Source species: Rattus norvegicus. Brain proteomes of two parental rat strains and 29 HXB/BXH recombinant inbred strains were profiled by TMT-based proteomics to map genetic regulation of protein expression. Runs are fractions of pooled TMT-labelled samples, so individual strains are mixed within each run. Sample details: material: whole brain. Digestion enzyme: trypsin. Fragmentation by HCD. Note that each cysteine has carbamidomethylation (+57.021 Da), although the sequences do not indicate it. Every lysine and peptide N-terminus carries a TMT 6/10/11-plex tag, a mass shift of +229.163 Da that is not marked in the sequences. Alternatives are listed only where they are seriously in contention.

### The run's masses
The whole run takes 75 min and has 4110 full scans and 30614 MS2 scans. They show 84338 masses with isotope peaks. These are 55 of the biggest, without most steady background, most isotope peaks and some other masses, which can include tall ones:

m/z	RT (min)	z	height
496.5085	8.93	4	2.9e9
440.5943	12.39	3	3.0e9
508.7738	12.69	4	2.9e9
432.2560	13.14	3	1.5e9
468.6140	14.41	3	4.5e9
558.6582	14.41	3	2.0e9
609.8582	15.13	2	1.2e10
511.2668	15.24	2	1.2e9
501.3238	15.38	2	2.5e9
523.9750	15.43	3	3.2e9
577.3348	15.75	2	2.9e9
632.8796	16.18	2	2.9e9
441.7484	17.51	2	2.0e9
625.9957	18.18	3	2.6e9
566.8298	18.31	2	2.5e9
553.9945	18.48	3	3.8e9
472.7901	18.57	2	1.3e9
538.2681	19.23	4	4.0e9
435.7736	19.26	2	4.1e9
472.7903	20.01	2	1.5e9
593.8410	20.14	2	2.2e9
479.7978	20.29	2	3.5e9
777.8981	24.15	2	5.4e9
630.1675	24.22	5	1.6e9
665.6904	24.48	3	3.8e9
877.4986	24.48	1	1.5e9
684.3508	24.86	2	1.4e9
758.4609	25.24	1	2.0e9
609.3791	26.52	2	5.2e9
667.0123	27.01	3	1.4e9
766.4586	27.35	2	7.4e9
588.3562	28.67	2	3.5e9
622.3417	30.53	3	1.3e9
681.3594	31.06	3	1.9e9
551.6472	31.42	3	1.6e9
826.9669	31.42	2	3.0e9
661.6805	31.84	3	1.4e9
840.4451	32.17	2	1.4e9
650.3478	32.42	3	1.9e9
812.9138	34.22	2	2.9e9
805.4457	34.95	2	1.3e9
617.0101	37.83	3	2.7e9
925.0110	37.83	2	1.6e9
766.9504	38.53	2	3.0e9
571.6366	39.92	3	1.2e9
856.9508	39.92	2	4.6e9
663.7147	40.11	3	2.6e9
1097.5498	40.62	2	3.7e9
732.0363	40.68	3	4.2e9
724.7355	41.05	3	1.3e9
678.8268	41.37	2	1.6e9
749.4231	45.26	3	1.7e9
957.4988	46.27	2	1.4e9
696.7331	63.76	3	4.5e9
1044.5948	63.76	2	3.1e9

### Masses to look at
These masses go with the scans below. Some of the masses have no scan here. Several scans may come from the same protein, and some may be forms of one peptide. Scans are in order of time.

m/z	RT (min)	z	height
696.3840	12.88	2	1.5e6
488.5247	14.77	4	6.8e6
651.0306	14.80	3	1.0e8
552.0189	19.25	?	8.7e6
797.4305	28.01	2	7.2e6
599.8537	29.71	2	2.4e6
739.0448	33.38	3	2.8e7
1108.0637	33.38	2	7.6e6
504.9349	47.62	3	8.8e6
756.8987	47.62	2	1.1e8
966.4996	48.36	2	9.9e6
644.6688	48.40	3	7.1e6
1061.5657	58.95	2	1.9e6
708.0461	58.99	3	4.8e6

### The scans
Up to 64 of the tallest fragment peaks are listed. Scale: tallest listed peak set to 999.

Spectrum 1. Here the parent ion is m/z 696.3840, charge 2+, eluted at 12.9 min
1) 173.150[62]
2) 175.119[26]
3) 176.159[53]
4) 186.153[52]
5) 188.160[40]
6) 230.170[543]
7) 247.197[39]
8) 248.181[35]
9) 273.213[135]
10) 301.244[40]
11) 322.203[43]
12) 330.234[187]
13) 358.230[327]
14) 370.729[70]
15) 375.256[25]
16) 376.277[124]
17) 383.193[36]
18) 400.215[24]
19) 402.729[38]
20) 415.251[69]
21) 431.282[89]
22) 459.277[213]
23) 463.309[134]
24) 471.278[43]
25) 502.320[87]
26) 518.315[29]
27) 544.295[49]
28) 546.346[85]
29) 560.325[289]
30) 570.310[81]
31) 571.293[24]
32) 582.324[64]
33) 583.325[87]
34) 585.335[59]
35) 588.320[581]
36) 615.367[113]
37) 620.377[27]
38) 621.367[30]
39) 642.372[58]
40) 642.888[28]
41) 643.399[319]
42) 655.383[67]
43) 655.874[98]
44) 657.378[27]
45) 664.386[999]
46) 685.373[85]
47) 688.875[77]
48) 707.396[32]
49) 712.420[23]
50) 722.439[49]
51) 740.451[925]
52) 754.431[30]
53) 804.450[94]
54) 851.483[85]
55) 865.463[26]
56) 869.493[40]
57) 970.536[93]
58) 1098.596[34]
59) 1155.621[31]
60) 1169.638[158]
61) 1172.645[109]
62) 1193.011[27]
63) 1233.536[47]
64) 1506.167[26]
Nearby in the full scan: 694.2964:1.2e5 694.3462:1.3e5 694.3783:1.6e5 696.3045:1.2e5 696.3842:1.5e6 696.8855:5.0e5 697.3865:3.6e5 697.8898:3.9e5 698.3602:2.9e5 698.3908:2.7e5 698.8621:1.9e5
Fragment ions:
y1: 376.277
y2: 463.309
y4: 707.396
y5: 804.450
y5 2+: 402.729
b1: 358.230
b2: 459.277
b3: 588.320
b4: 685.373
y3-CH4SO: 546.346
y4-CH4SO: 643.399
y5-CH4SO: 740.451
y5-CH4SO 2+: 370.729
y6-CH4SO: 869.493
b3-H2O: 570.310
b3-NH3: 571.293
b6-CH4SO: 865.463
a1: 330.234
a2: 431.282
a3: 560.325
a4: 657.378
precursor-CH4SO 2+: 664.386
intact tag: 230.170
Candidates:
#1 QTEPPM(+15.99)SK | high, 99%
From: MAP7 domain-containing protein 2 (Map7d2, D4A4L4)

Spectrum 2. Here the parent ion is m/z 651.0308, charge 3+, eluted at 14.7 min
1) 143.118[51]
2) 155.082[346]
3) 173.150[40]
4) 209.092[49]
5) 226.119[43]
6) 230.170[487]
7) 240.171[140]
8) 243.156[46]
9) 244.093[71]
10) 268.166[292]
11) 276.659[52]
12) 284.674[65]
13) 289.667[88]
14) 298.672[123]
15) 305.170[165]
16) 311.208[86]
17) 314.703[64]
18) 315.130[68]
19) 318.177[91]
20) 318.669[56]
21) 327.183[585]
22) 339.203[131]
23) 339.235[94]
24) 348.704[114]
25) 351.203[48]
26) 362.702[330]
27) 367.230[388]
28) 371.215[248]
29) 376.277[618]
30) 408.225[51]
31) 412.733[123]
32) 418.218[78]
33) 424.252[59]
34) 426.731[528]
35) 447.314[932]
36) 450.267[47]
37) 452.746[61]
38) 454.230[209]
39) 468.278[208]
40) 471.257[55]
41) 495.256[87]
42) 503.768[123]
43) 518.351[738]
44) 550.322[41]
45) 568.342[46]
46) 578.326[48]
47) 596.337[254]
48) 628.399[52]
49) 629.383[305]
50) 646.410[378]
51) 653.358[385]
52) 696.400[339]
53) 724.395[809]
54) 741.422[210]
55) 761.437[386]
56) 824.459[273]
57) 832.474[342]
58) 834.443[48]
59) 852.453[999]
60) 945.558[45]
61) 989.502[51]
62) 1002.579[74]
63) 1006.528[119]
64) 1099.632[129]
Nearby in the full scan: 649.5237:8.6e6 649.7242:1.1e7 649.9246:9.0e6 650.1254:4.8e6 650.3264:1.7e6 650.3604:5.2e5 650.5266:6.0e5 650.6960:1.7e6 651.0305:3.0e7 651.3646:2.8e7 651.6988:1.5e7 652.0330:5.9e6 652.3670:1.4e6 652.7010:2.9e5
Fragment ions:
y1: 376.277
y2: 447.314
y3: 518.351
y4: 646.410
y5: 761.437
y6: 832.474
y7: 945.558
y8: 1002.579
y9: 1099.632
y9 2+: 550.322
b1: 367.230
b2: 468.278
b3: 596.337
b3 2+: 298.672
b4: 653.358
b4 2+: 327.183
b5: 724.395
b5 2+: 362.702
b6: 852.453
b6 2+: 426.731
b8: 1006.528
b8 2+: 503.768
y4-H2O: 628.399
y4-NH3: 629.383
y6-NH3 2+: 408.225
b2-H2O: 450.267
b3-H2O: 578.326
b3-H2O 2+: 289.667
b4-H2O 2+: 318.177
b4-NH3 2+: 318.669
b6-H2O: 834.443
b6-NH3 2+: 418.218
b8-NH3: 989.502
b8-NH3 2+: 495.256
a1: 339.235
a3: 568.342
a5: 696.400
a6: 824.459
internal PG: 155.082
internal QP: 226.119
internal DQ: 244.093
internal PGL: 268.166
internal ADQ: 315.130
internal PGLA: 339.203
internal PGLAD: 454.230
intact tag: 230.170
Candidates:
#1 HTQGAQPGLADQAAK | high, 99%
From: SRC kinase signaling inhibitor 1 (Srcin1, Q9QXY2)

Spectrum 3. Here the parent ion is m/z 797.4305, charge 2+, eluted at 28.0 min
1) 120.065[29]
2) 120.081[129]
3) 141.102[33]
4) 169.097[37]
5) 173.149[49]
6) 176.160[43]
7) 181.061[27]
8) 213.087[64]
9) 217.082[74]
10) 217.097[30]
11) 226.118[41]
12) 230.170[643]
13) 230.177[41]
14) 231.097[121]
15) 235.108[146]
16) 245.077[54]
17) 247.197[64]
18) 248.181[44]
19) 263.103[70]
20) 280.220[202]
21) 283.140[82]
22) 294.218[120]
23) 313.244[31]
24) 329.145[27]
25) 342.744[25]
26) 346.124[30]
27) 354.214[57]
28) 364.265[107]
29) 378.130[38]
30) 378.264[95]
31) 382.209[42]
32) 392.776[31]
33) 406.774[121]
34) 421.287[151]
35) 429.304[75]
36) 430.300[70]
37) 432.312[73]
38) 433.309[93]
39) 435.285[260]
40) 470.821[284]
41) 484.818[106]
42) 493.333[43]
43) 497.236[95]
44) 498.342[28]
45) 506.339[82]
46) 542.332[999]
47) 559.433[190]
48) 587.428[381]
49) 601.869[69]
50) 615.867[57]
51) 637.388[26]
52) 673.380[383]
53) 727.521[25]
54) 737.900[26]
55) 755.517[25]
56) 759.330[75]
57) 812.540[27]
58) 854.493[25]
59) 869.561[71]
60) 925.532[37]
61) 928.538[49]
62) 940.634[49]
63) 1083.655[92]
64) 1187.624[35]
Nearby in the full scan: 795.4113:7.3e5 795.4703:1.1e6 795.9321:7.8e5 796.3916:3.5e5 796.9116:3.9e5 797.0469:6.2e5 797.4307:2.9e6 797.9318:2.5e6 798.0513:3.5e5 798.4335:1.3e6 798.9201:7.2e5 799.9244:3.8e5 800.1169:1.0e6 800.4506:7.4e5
Fragment ions:
y1: 120.065
b1: 587.428
b3: 755.517
b4: 812.540
b5: 869.561
b5 2+: 435.285
b6 2+: 484.818
b7: 1083.655
b7 2+: 542.332
b8 2+: 615.867
b9 2+: 673.380
b10 2+: 737.900
y2-H2O: 231.097
y3-H2O: 346.124
a1: 559.433
a3: 727.521
internal PA-CO: 141.102
internal PA: 169.097
internal DE-CO: 217.082
internal PAG: 226.118
internal DF-CO: 235.108
internal DE: 245.077
internal DF: 263.103
internal PAGG: 283.140
internal GGVD: 329.145
internal DFD: 378.130
internal PAGGV: 382.209
internal PAGGVD: 497.236
imm(F): 120.081
intact tag: 230.170
Candidates:
#1 KPAGGVDFDET | high, 99%
From: PAXX, non-homologous end joining factor (Paxx, A0A0G2QC22)

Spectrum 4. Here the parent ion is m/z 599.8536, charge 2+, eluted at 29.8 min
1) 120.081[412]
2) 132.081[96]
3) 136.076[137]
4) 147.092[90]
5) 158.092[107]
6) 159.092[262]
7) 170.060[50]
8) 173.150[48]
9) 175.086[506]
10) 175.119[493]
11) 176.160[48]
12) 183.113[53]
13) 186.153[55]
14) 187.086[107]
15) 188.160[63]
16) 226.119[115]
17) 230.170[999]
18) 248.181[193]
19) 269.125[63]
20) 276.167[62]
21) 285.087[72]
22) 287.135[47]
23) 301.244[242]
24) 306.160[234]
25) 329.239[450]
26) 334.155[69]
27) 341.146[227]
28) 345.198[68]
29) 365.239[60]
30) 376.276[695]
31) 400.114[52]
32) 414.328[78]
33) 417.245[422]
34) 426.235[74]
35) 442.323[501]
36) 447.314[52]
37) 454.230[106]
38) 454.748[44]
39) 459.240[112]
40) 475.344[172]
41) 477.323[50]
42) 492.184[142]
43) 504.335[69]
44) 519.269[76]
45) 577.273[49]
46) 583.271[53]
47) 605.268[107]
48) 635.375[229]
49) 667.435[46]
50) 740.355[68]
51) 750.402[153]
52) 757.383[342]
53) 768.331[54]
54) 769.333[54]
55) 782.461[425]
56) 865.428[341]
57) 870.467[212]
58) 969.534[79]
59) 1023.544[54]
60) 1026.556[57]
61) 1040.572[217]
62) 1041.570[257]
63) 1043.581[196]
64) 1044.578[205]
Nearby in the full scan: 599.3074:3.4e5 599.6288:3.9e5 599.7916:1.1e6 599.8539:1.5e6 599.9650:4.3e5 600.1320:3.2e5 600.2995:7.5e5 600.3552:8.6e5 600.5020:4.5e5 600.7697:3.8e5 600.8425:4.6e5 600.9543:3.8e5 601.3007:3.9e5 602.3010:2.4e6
Fragment ions:
y1: 175.119
y3: 417.245
y6: 757.383
y7: 870.467
b1: 329.239
b2: 442.323
b4: 667.435
b5: 782.461
y1-NH3: 158.092
y2-NH3: 287.135
y6-NH3: 740.355
a1: 301.244
a2: 414.328
internal PQD: 341.146
internal LPQD: 454.230
internal PQDLE: 583.271
intact tag: 230.170
Candidates:
#1 VLPQDLER | high, 98%
From: Surfeit 6 (Surf6, Q5BJZ4)

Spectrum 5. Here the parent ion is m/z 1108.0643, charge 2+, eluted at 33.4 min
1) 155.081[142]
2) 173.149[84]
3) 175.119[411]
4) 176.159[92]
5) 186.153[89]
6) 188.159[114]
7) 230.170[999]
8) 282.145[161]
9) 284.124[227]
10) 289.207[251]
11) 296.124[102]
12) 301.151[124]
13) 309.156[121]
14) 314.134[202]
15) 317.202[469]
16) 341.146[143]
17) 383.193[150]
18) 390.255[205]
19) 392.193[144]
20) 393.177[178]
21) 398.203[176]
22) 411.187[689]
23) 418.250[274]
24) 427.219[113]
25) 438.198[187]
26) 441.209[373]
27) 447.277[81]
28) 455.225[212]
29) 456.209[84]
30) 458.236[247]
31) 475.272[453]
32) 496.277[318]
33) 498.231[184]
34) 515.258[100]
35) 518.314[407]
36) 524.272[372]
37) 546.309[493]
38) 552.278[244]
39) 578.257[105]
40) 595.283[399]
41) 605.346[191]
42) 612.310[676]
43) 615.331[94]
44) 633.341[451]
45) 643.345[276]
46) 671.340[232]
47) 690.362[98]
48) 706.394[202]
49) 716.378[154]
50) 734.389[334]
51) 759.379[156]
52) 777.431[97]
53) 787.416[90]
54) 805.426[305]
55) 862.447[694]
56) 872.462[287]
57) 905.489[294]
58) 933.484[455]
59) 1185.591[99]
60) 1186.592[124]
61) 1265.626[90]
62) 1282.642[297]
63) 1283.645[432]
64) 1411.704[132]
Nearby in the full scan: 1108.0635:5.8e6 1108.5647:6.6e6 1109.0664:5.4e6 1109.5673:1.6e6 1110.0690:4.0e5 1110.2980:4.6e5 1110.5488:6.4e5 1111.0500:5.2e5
Fragment ions:
y1: 175.119
y4: 458.236
y5: 515.258
y6: 612.310
y7: 759.379
y8: 872.462
y11: 1185.591
y12: 1282.642
b1: 317.202
b2: 418.250
b3: 475.272
b4: 546.309
b5: 633.341
b6: 734.389
b7: 805.426
b8: 862.447
b9: 933.484
y4-NH3: 441.209
y5-NH3: 498.231
y6-NH3: 595.283
y12-NH3: 1265.626
b5-H2O: 615.331
b6-H2O: 716.378
b7-H2O: 787.416
a1: 289.207
a2: 390.255
a3: 447.277
a4: 518.314
a5: 605.346
a6: 706.394
a7: 777.431
a9: 905.489
internal PG: 155.081
internal PPS: 282.145
internal PGE: 284.124
internal PSE-H2O: 296.124
internal TAGA: 301.151
internal PGPG: 309.156
internal PSE: 314.134
internal GPGE: 341.146
internal PPSE: 411.187
internal PSEL: 427.219
internal PGPGE: 438.198
internal PPSEL: 524.272
internal PPSELF: 671.340
intact tag: 230.170
y11 13C: 1186.592
y12 13C: 1283.645
Candidates:
#1 STGASTAGAPPSELFPGPGER | high, 99%
From: SRC kinase signaling inhibitor 1 (Srcin1, Q9QXY2)

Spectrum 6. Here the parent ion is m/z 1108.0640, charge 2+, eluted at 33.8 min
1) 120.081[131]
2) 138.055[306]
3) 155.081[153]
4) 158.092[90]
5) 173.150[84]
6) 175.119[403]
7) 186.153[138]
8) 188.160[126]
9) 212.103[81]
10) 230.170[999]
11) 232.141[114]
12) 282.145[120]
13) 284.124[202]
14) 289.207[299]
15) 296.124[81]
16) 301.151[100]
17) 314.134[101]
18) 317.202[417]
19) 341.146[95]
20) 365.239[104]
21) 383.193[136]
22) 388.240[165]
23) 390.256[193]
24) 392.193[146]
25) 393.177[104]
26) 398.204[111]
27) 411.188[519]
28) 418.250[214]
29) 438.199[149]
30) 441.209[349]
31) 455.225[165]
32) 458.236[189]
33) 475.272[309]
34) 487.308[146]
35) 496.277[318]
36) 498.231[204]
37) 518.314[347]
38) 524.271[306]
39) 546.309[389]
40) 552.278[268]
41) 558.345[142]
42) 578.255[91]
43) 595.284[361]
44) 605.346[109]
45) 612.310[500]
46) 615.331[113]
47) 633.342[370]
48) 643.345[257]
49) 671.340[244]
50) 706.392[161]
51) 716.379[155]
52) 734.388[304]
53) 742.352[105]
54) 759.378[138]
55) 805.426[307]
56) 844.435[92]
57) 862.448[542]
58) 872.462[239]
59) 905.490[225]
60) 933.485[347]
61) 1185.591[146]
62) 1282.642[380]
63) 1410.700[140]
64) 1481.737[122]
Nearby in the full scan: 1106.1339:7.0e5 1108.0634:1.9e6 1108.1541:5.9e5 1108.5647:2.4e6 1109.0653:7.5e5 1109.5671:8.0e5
The same precursor as scan 5 and at about the same time. Recurring here: that scan's b9, y1, y4, y6, y7, y8, y11 and y12.
Fragment ions:
y1: 175.119
y4: 458.236
y6: 612.310
y7: 759.378
y8: 872.462
y11: 1185.591
y12: 1282.642
y14: 1410.700
y15: 1481.737
b1: 317.202
b2: 418.250
b3: 475.272
b4: 546.309
b5: 633.342
b6: 734.388
b7: 805.426
b8: 862.448
b9: 933.485
y1-NH3: 158.092
y4-NH3: 441.209
y5-NH3: 498.231
y6-NH3: 595.284
y7-NH3: 742.352
b5-H2O: 615.331
b6-H2O: 716.379
b8-H2O: 844.435
a1: 289.207
a2: 390.256
a4: 518.314
a5: 605.346
a6: 706.392
a9: 905.490
internal PG: 155.081
internal GPG: 212.103
internal PPS: 282.145
internal PGE: 284.124
internal PSE-H2O: 296.124
internal TAGA: 301.151
internal PSE: 314.134
internal GPGE: 341.146
internal PPSE: 411.188
internal PGPGE: 438.199
internal PPSEL: 524.271
internal PPSELF: 671.340
imm(F): 120.081
intact tag: 230.170
Candidates:
#1 STGASTAGAPPSELFPGPGER | high, 99%
From: SRC kinase signaling inhibitor 1 (Srcin1, Q9QXY2)

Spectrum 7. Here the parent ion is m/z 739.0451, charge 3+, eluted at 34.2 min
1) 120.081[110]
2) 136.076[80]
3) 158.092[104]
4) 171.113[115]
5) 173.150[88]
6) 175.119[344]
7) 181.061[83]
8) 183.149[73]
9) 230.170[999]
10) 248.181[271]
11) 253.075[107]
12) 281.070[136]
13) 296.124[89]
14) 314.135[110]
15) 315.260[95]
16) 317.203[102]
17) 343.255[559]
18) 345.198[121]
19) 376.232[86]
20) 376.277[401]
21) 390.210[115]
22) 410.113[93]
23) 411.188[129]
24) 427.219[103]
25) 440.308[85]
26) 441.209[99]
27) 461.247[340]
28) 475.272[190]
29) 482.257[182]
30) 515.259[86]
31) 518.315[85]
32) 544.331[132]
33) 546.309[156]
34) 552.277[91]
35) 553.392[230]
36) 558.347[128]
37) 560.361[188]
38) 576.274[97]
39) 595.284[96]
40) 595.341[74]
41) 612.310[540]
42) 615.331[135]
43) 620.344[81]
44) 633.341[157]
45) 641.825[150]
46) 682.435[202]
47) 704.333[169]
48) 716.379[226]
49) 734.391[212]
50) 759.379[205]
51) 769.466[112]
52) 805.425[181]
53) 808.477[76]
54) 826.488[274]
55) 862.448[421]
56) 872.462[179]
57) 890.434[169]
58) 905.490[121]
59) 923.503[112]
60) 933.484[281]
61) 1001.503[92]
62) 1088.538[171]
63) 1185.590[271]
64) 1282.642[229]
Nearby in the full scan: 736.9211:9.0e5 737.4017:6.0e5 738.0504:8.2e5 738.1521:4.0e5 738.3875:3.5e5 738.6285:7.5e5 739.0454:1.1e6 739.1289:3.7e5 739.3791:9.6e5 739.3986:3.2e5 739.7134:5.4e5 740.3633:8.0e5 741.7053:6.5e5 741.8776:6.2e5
The same neutral mass as scan 6, in a different charge state and at about the same time. Recurring here: that scan's b8, b9, y1, y6, y7, y8, y11 and y12.
Fragment ions:
y1: 175.119
y5: 515.259
y6: 612.310
y7: 759.379
y8: 872.462
y9: 1001.503
y10: 1088.538
y11: 1185.590
y12: 1282.642
y12 2+: 641.825
b1: 317.203
b3: 475.272
b4: 546.309
b5: 633.341
b6: 734.391
b7: 805.425
b8: 862.448
b9: 933.484
y1-NH3: 158.092
y4-NH3: 441.209
y6-NH3: 595.284
y19-H2O 2+: 890.434
b5-H2O: 615.331
b6-H2O: 716.379
a4: 518.315
a9: 905.490
internal PSE-H2O: 296.124
internal PSE: 314.135
internal PPSE: 411.188
internal PSEL: 427.219
imm(F): 120.081
intact tag: 230.170
Candidates:
#1 STGASTAGAPPSELFPGPGER | high, 99%
From: SRC kinase signaling inhibitor 1 (Srcin1, Q9QXY2)

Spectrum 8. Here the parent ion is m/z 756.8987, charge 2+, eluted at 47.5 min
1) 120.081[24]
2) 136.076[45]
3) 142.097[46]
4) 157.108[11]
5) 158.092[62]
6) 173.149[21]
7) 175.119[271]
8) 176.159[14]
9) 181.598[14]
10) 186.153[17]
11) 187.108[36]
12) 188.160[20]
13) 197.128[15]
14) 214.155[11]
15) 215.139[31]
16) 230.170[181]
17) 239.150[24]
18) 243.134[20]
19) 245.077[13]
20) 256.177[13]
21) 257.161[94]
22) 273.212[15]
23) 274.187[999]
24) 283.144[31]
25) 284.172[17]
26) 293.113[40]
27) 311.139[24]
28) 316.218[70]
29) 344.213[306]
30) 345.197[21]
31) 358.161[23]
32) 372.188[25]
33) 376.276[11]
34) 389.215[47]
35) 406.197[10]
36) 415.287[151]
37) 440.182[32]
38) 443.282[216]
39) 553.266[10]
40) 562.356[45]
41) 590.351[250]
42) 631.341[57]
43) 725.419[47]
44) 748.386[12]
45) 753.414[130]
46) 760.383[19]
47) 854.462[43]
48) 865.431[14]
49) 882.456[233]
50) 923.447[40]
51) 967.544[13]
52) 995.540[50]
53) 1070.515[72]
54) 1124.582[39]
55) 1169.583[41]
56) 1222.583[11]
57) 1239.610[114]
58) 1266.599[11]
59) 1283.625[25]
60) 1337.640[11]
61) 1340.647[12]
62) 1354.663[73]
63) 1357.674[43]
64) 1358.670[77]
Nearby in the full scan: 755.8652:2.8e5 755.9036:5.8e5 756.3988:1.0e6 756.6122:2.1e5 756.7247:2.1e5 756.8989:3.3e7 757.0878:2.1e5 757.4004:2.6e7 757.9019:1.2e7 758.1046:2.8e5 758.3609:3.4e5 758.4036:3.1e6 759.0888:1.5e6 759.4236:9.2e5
Fragment ions:
y1: 175.119
y2: 274.187
y3: 389.215
y5: 631.341
y6: 760.383
y7: 923.447
y8: 1070.515
y9: 1169.583
b1: 344.213
b2: 443.282
b3: 590.351
b4: 753.414
b5: 882.456
b6: 995.540
b7: 1124.582
b8: 1239.610
y1-H2O: 157.108
y1-NH3: 158.092
y2-H2O: 256.177
y2-NH3: 257.161
y3-NH3: 372.188
b5-NH3: 865.431
b8-NH3: 1222.583
a1: 316.218
a2: 415.287
a3: 562.356
a4: 725.419
a5: 854.462
a6: 967.544
precursor-NH3 2+: 748.386
internal EL-CO: 215.139
internal EL: 243.134
internal ED: 245.077
internal FY-CO: 283.144
internal YE: 293.113
internal FY: 311.139
internal LED: 358.161
internal YEL: 406.197
internal FYE: 440.182
internal FYEL: 553.266
imm(F): 120.081
imm(Y): 136.076
intact tag: 230.170
Candidates:
#1 NVFYELEDVR | high, 99%
From: SRC kinase signaling inhibitor 1 (Srcin1, Q9QXY2)

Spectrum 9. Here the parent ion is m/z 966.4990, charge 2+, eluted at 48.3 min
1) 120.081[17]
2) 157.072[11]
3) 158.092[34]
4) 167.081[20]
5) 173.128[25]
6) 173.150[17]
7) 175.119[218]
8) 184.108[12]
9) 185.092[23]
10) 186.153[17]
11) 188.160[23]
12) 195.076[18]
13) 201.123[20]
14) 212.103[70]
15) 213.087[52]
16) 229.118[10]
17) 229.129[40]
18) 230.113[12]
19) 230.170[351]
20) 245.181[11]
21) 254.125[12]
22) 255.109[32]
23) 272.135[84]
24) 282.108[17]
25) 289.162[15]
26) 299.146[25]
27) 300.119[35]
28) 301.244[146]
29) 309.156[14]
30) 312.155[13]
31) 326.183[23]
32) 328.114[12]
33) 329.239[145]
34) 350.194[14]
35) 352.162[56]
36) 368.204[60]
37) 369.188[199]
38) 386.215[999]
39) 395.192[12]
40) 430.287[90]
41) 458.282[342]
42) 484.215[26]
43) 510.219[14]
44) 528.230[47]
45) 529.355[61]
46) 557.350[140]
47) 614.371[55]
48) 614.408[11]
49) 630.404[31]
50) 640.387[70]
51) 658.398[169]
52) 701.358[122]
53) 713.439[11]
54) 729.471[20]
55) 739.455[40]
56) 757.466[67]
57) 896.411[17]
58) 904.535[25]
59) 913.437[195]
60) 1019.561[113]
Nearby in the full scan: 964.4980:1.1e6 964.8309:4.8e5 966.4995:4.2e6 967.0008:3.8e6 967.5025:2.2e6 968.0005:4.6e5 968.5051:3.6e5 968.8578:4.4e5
Fragment ions:
y1: 175.119
y2: 289.162
y3: 386.215
y6: 701.358
y8: 913.437
b1: 329.239
b2: 458.282
b3: 557.350
b4: 658.398
b5: 757.466
b6: 904.535
b7: 1019.561
y1-NH3: 158.092
y2-NH3: 272.135
y3-H2O: 368.204
y3-NH3: 369.188
y4-NH3: 484.215
y8-NH3: 896.411
b4-H2O: 640.387
b5-H2O: 739.455
a1: 301.244
a2: 430.287
a3: 529.355
a4: 630.404
a5: 729.471
internal VT-CO: 173.128
internal PN-CO: 184.108
internal DP-CO: 185.092
internal VT: 201.123
internal PN: 212.103
internal DP: 213.087
internal EV: 229.118
internal PDS-H2O: 282.108
internal PDS: 300.119
internal DPD: 328.114
internal PDSLD: 528.230
imm(F): 120.081
intact tag: 230.170
Candidates:
#1 VEVTVFDPDSLDPNR | high, 99%
From: Endoplasmic reticulum-Golgi intermediate compartment protein (Ergic3, D3ZU83)

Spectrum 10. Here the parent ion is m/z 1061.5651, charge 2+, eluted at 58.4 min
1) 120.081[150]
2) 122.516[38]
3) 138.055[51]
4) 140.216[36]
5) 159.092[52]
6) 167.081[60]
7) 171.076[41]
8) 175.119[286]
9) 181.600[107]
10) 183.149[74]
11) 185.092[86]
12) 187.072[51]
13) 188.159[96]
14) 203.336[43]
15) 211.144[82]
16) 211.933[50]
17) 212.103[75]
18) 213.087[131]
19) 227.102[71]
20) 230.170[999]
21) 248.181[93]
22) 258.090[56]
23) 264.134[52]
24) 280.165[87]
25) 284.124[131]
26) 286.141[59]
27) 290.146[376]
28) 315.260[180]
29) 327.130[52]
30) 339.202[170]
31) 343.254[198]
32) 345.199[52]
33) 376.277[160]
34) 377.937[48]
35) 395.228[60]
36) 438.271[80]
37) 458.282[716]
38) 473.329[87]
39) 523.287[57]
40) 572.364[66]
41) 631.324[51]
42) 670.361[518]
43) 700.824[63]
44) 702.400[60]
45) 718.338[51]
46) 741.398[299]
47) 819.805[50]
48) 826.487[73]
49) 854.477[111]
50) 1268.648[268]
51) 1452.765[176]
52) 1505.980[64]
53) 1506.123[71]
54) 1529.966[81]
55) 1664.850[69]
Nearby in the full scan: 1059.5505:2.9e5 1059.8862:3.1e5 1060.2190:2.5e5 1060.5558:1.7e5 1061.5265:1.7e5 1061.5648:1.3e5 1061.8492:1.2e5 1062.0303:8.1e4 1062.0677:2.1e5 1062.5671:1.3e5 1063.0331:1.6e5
Fragment ions:
y1: 175.119
y2: 290.146
y11: 1268.648
y13: 1452.765
y15: 1664.850
b1: 343.254
b2: 458.282
b4: 670.361
b5: 741.398
b6: 854.477
a1: 315.260
a6: 826.487
internal PS-H2O: 167.081
internal IP-CO: 183.149
internal PS: 185.092
internal DA: 187.072
internal IP: 211.144
internal DP: 213.087
internal PDA: 284.124
internal PIQ: 339.202
internal IPSP: 395.228
internal PIQV: 438.271
internal PSPIQ: 523.287
intact tag: 230.170
Candidates:
#1 IDPDAIPSPIQVIEDDR | low, 45%
#2 LDPDAIPSPIQVIEDDR | low, 45%
From: SEC24 homolog C, COPII coat complex component (Sec24c, A0A0G2K626)

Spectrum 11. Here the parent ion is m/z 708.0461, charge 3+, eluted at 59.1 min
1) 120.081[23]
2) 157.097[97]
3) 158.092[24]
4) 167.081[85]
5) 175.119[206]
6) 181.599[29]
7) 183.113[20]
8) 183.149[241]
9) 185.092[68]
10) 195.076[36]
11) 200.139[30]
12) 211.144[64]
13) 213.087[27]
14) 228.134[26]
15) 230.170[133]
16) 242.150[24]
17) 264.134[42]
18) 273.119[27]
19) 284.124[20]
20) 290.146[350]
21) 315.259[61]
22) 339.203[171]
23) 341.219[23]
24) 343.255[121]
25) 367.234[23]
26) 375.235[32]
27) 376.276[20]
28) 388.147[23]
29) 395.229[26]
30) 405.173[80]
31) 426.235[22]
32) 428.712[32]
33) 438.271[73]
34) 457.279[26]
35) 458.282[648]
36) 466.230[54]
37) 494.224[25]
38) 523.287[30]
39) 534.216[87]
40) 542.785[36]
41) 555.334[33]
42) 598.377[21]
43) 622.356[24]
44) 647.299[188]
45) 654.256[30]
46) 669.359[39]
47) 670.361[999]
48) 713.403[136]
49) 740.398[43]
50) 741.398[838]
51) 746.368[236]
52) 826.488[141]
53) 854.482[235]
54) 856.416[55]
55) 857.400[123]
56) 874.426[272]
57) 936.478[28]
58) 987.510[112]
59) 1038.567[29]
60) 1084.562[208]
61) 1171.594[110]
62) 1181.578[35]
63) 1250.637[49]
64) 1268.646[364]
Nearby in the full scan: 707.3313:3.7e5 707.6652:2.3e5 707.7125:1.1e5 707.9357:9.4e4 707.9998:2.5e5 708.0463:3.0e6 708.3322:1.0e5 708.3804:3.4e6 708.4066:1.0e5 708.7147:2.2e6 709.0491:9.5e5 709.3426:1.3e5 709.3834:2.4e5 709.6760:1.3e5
Fragment ions:
y1: 175.119
y2: 290.146
y3: 405.173
y4: 534.216
y5: 647.299
y6: 746.368
y7: 874.426
y8: 987.510
y9: 1084.562
y9 2+: 542.785
y10: 1171.594
y11: 1268.646
b1: 343.255
b2: 458.282
b3: 555.334
b4: 670.361
b5: 741.398
b6: 854.482
b8: 1038.567
y1-NH3: 158.092
y2-NH3: 273.119
y3-NH3: 388.147
y7-H2O: 856.416
y7-NH3: 857.400
y7-H2O 2+: 428.712
y11-H2O: 1250.637
a1: 315.259
a5: 713.403
a6: 826.488
internal PS-CO: 157.097
internal PS-H2O: 167.081
internal IP-CO: 183.149
internal PS: 185.092
internal QV-CO: 200.139
internal IP: 211.144
internal DP: 213.087
internal QV: 228.134
internal IQ: 242.150
internal PDA: 284.124
internal PIQ: 339.203
internal IQV: 341.219
internal IPSP: 395.229
internal SPIQ: 426.235
internal PIQV: 438.271
internal PSPIQ: 523.287
internal PSPIQV: 622.356
intact tag: 230.170
Candidates:
#1 IDPDAIPSPIQVIEDDR | low, 50%
#2 LDPDAIPSPIQVIEDDR | low, 50%
From: SEC24 homolog C, COPII coat complex component (Sec24c, A0A0G2K626)

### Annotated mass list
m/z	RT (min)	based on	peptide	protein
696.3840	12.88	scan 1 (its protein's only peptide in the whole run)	QTEPPM(+15.99)SK	Map7d2 (rests on one peptide)
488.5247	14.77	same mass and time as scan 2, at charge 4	HTQGAQPGLADQAAK	Srcin1
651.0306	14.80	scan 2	HTQGAQPGLADQAAK	Srcin1
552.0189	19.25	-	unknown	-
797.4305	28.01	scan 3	KPAGGVDFDET	Paxx
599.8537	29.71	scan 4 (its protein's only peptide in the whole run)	VLPQDLER	Surf6 (rests on one peptide)
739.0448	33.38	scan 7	STGASTAGAPPSELFPGPGER	Srcin1
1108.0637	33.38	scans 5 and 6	STGASTAGAPPSELFPGPGER	Srcin1
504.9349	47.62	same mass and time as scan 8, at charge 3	NVFYELEDVR	Srcin1
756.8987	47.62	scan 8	NVFYELEDVR	Srcin1
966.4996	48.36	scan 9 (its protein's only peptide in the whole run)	VEVTVFDPDSLDPNR	Ergic3 (rests on one peptide)
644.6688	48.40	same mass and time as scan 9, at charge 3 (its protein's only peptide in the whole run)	VEVTVFDPDSLDPNR	Ergic3 (rests on one peptide)
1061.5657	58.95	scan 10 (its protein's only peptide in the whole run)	IDPDAIPSPIQVIEDDR (I or L uncertain)	Sec24c (rests on one peptide)
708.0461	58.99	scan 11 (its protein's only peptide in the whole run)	IDPDAIPSPIQVIEDDR (I or L uncertain)	Sec24c (rests on one peptide)

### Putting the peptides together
- Scans 2, 5, 6, 7 and 8: 3 peptides of SRC kinase signaling inhibitor 1 (Srcin1, Q9QXY2). These scans cover residues 156-170, 273-282 and 563-583 of its 1197 residues.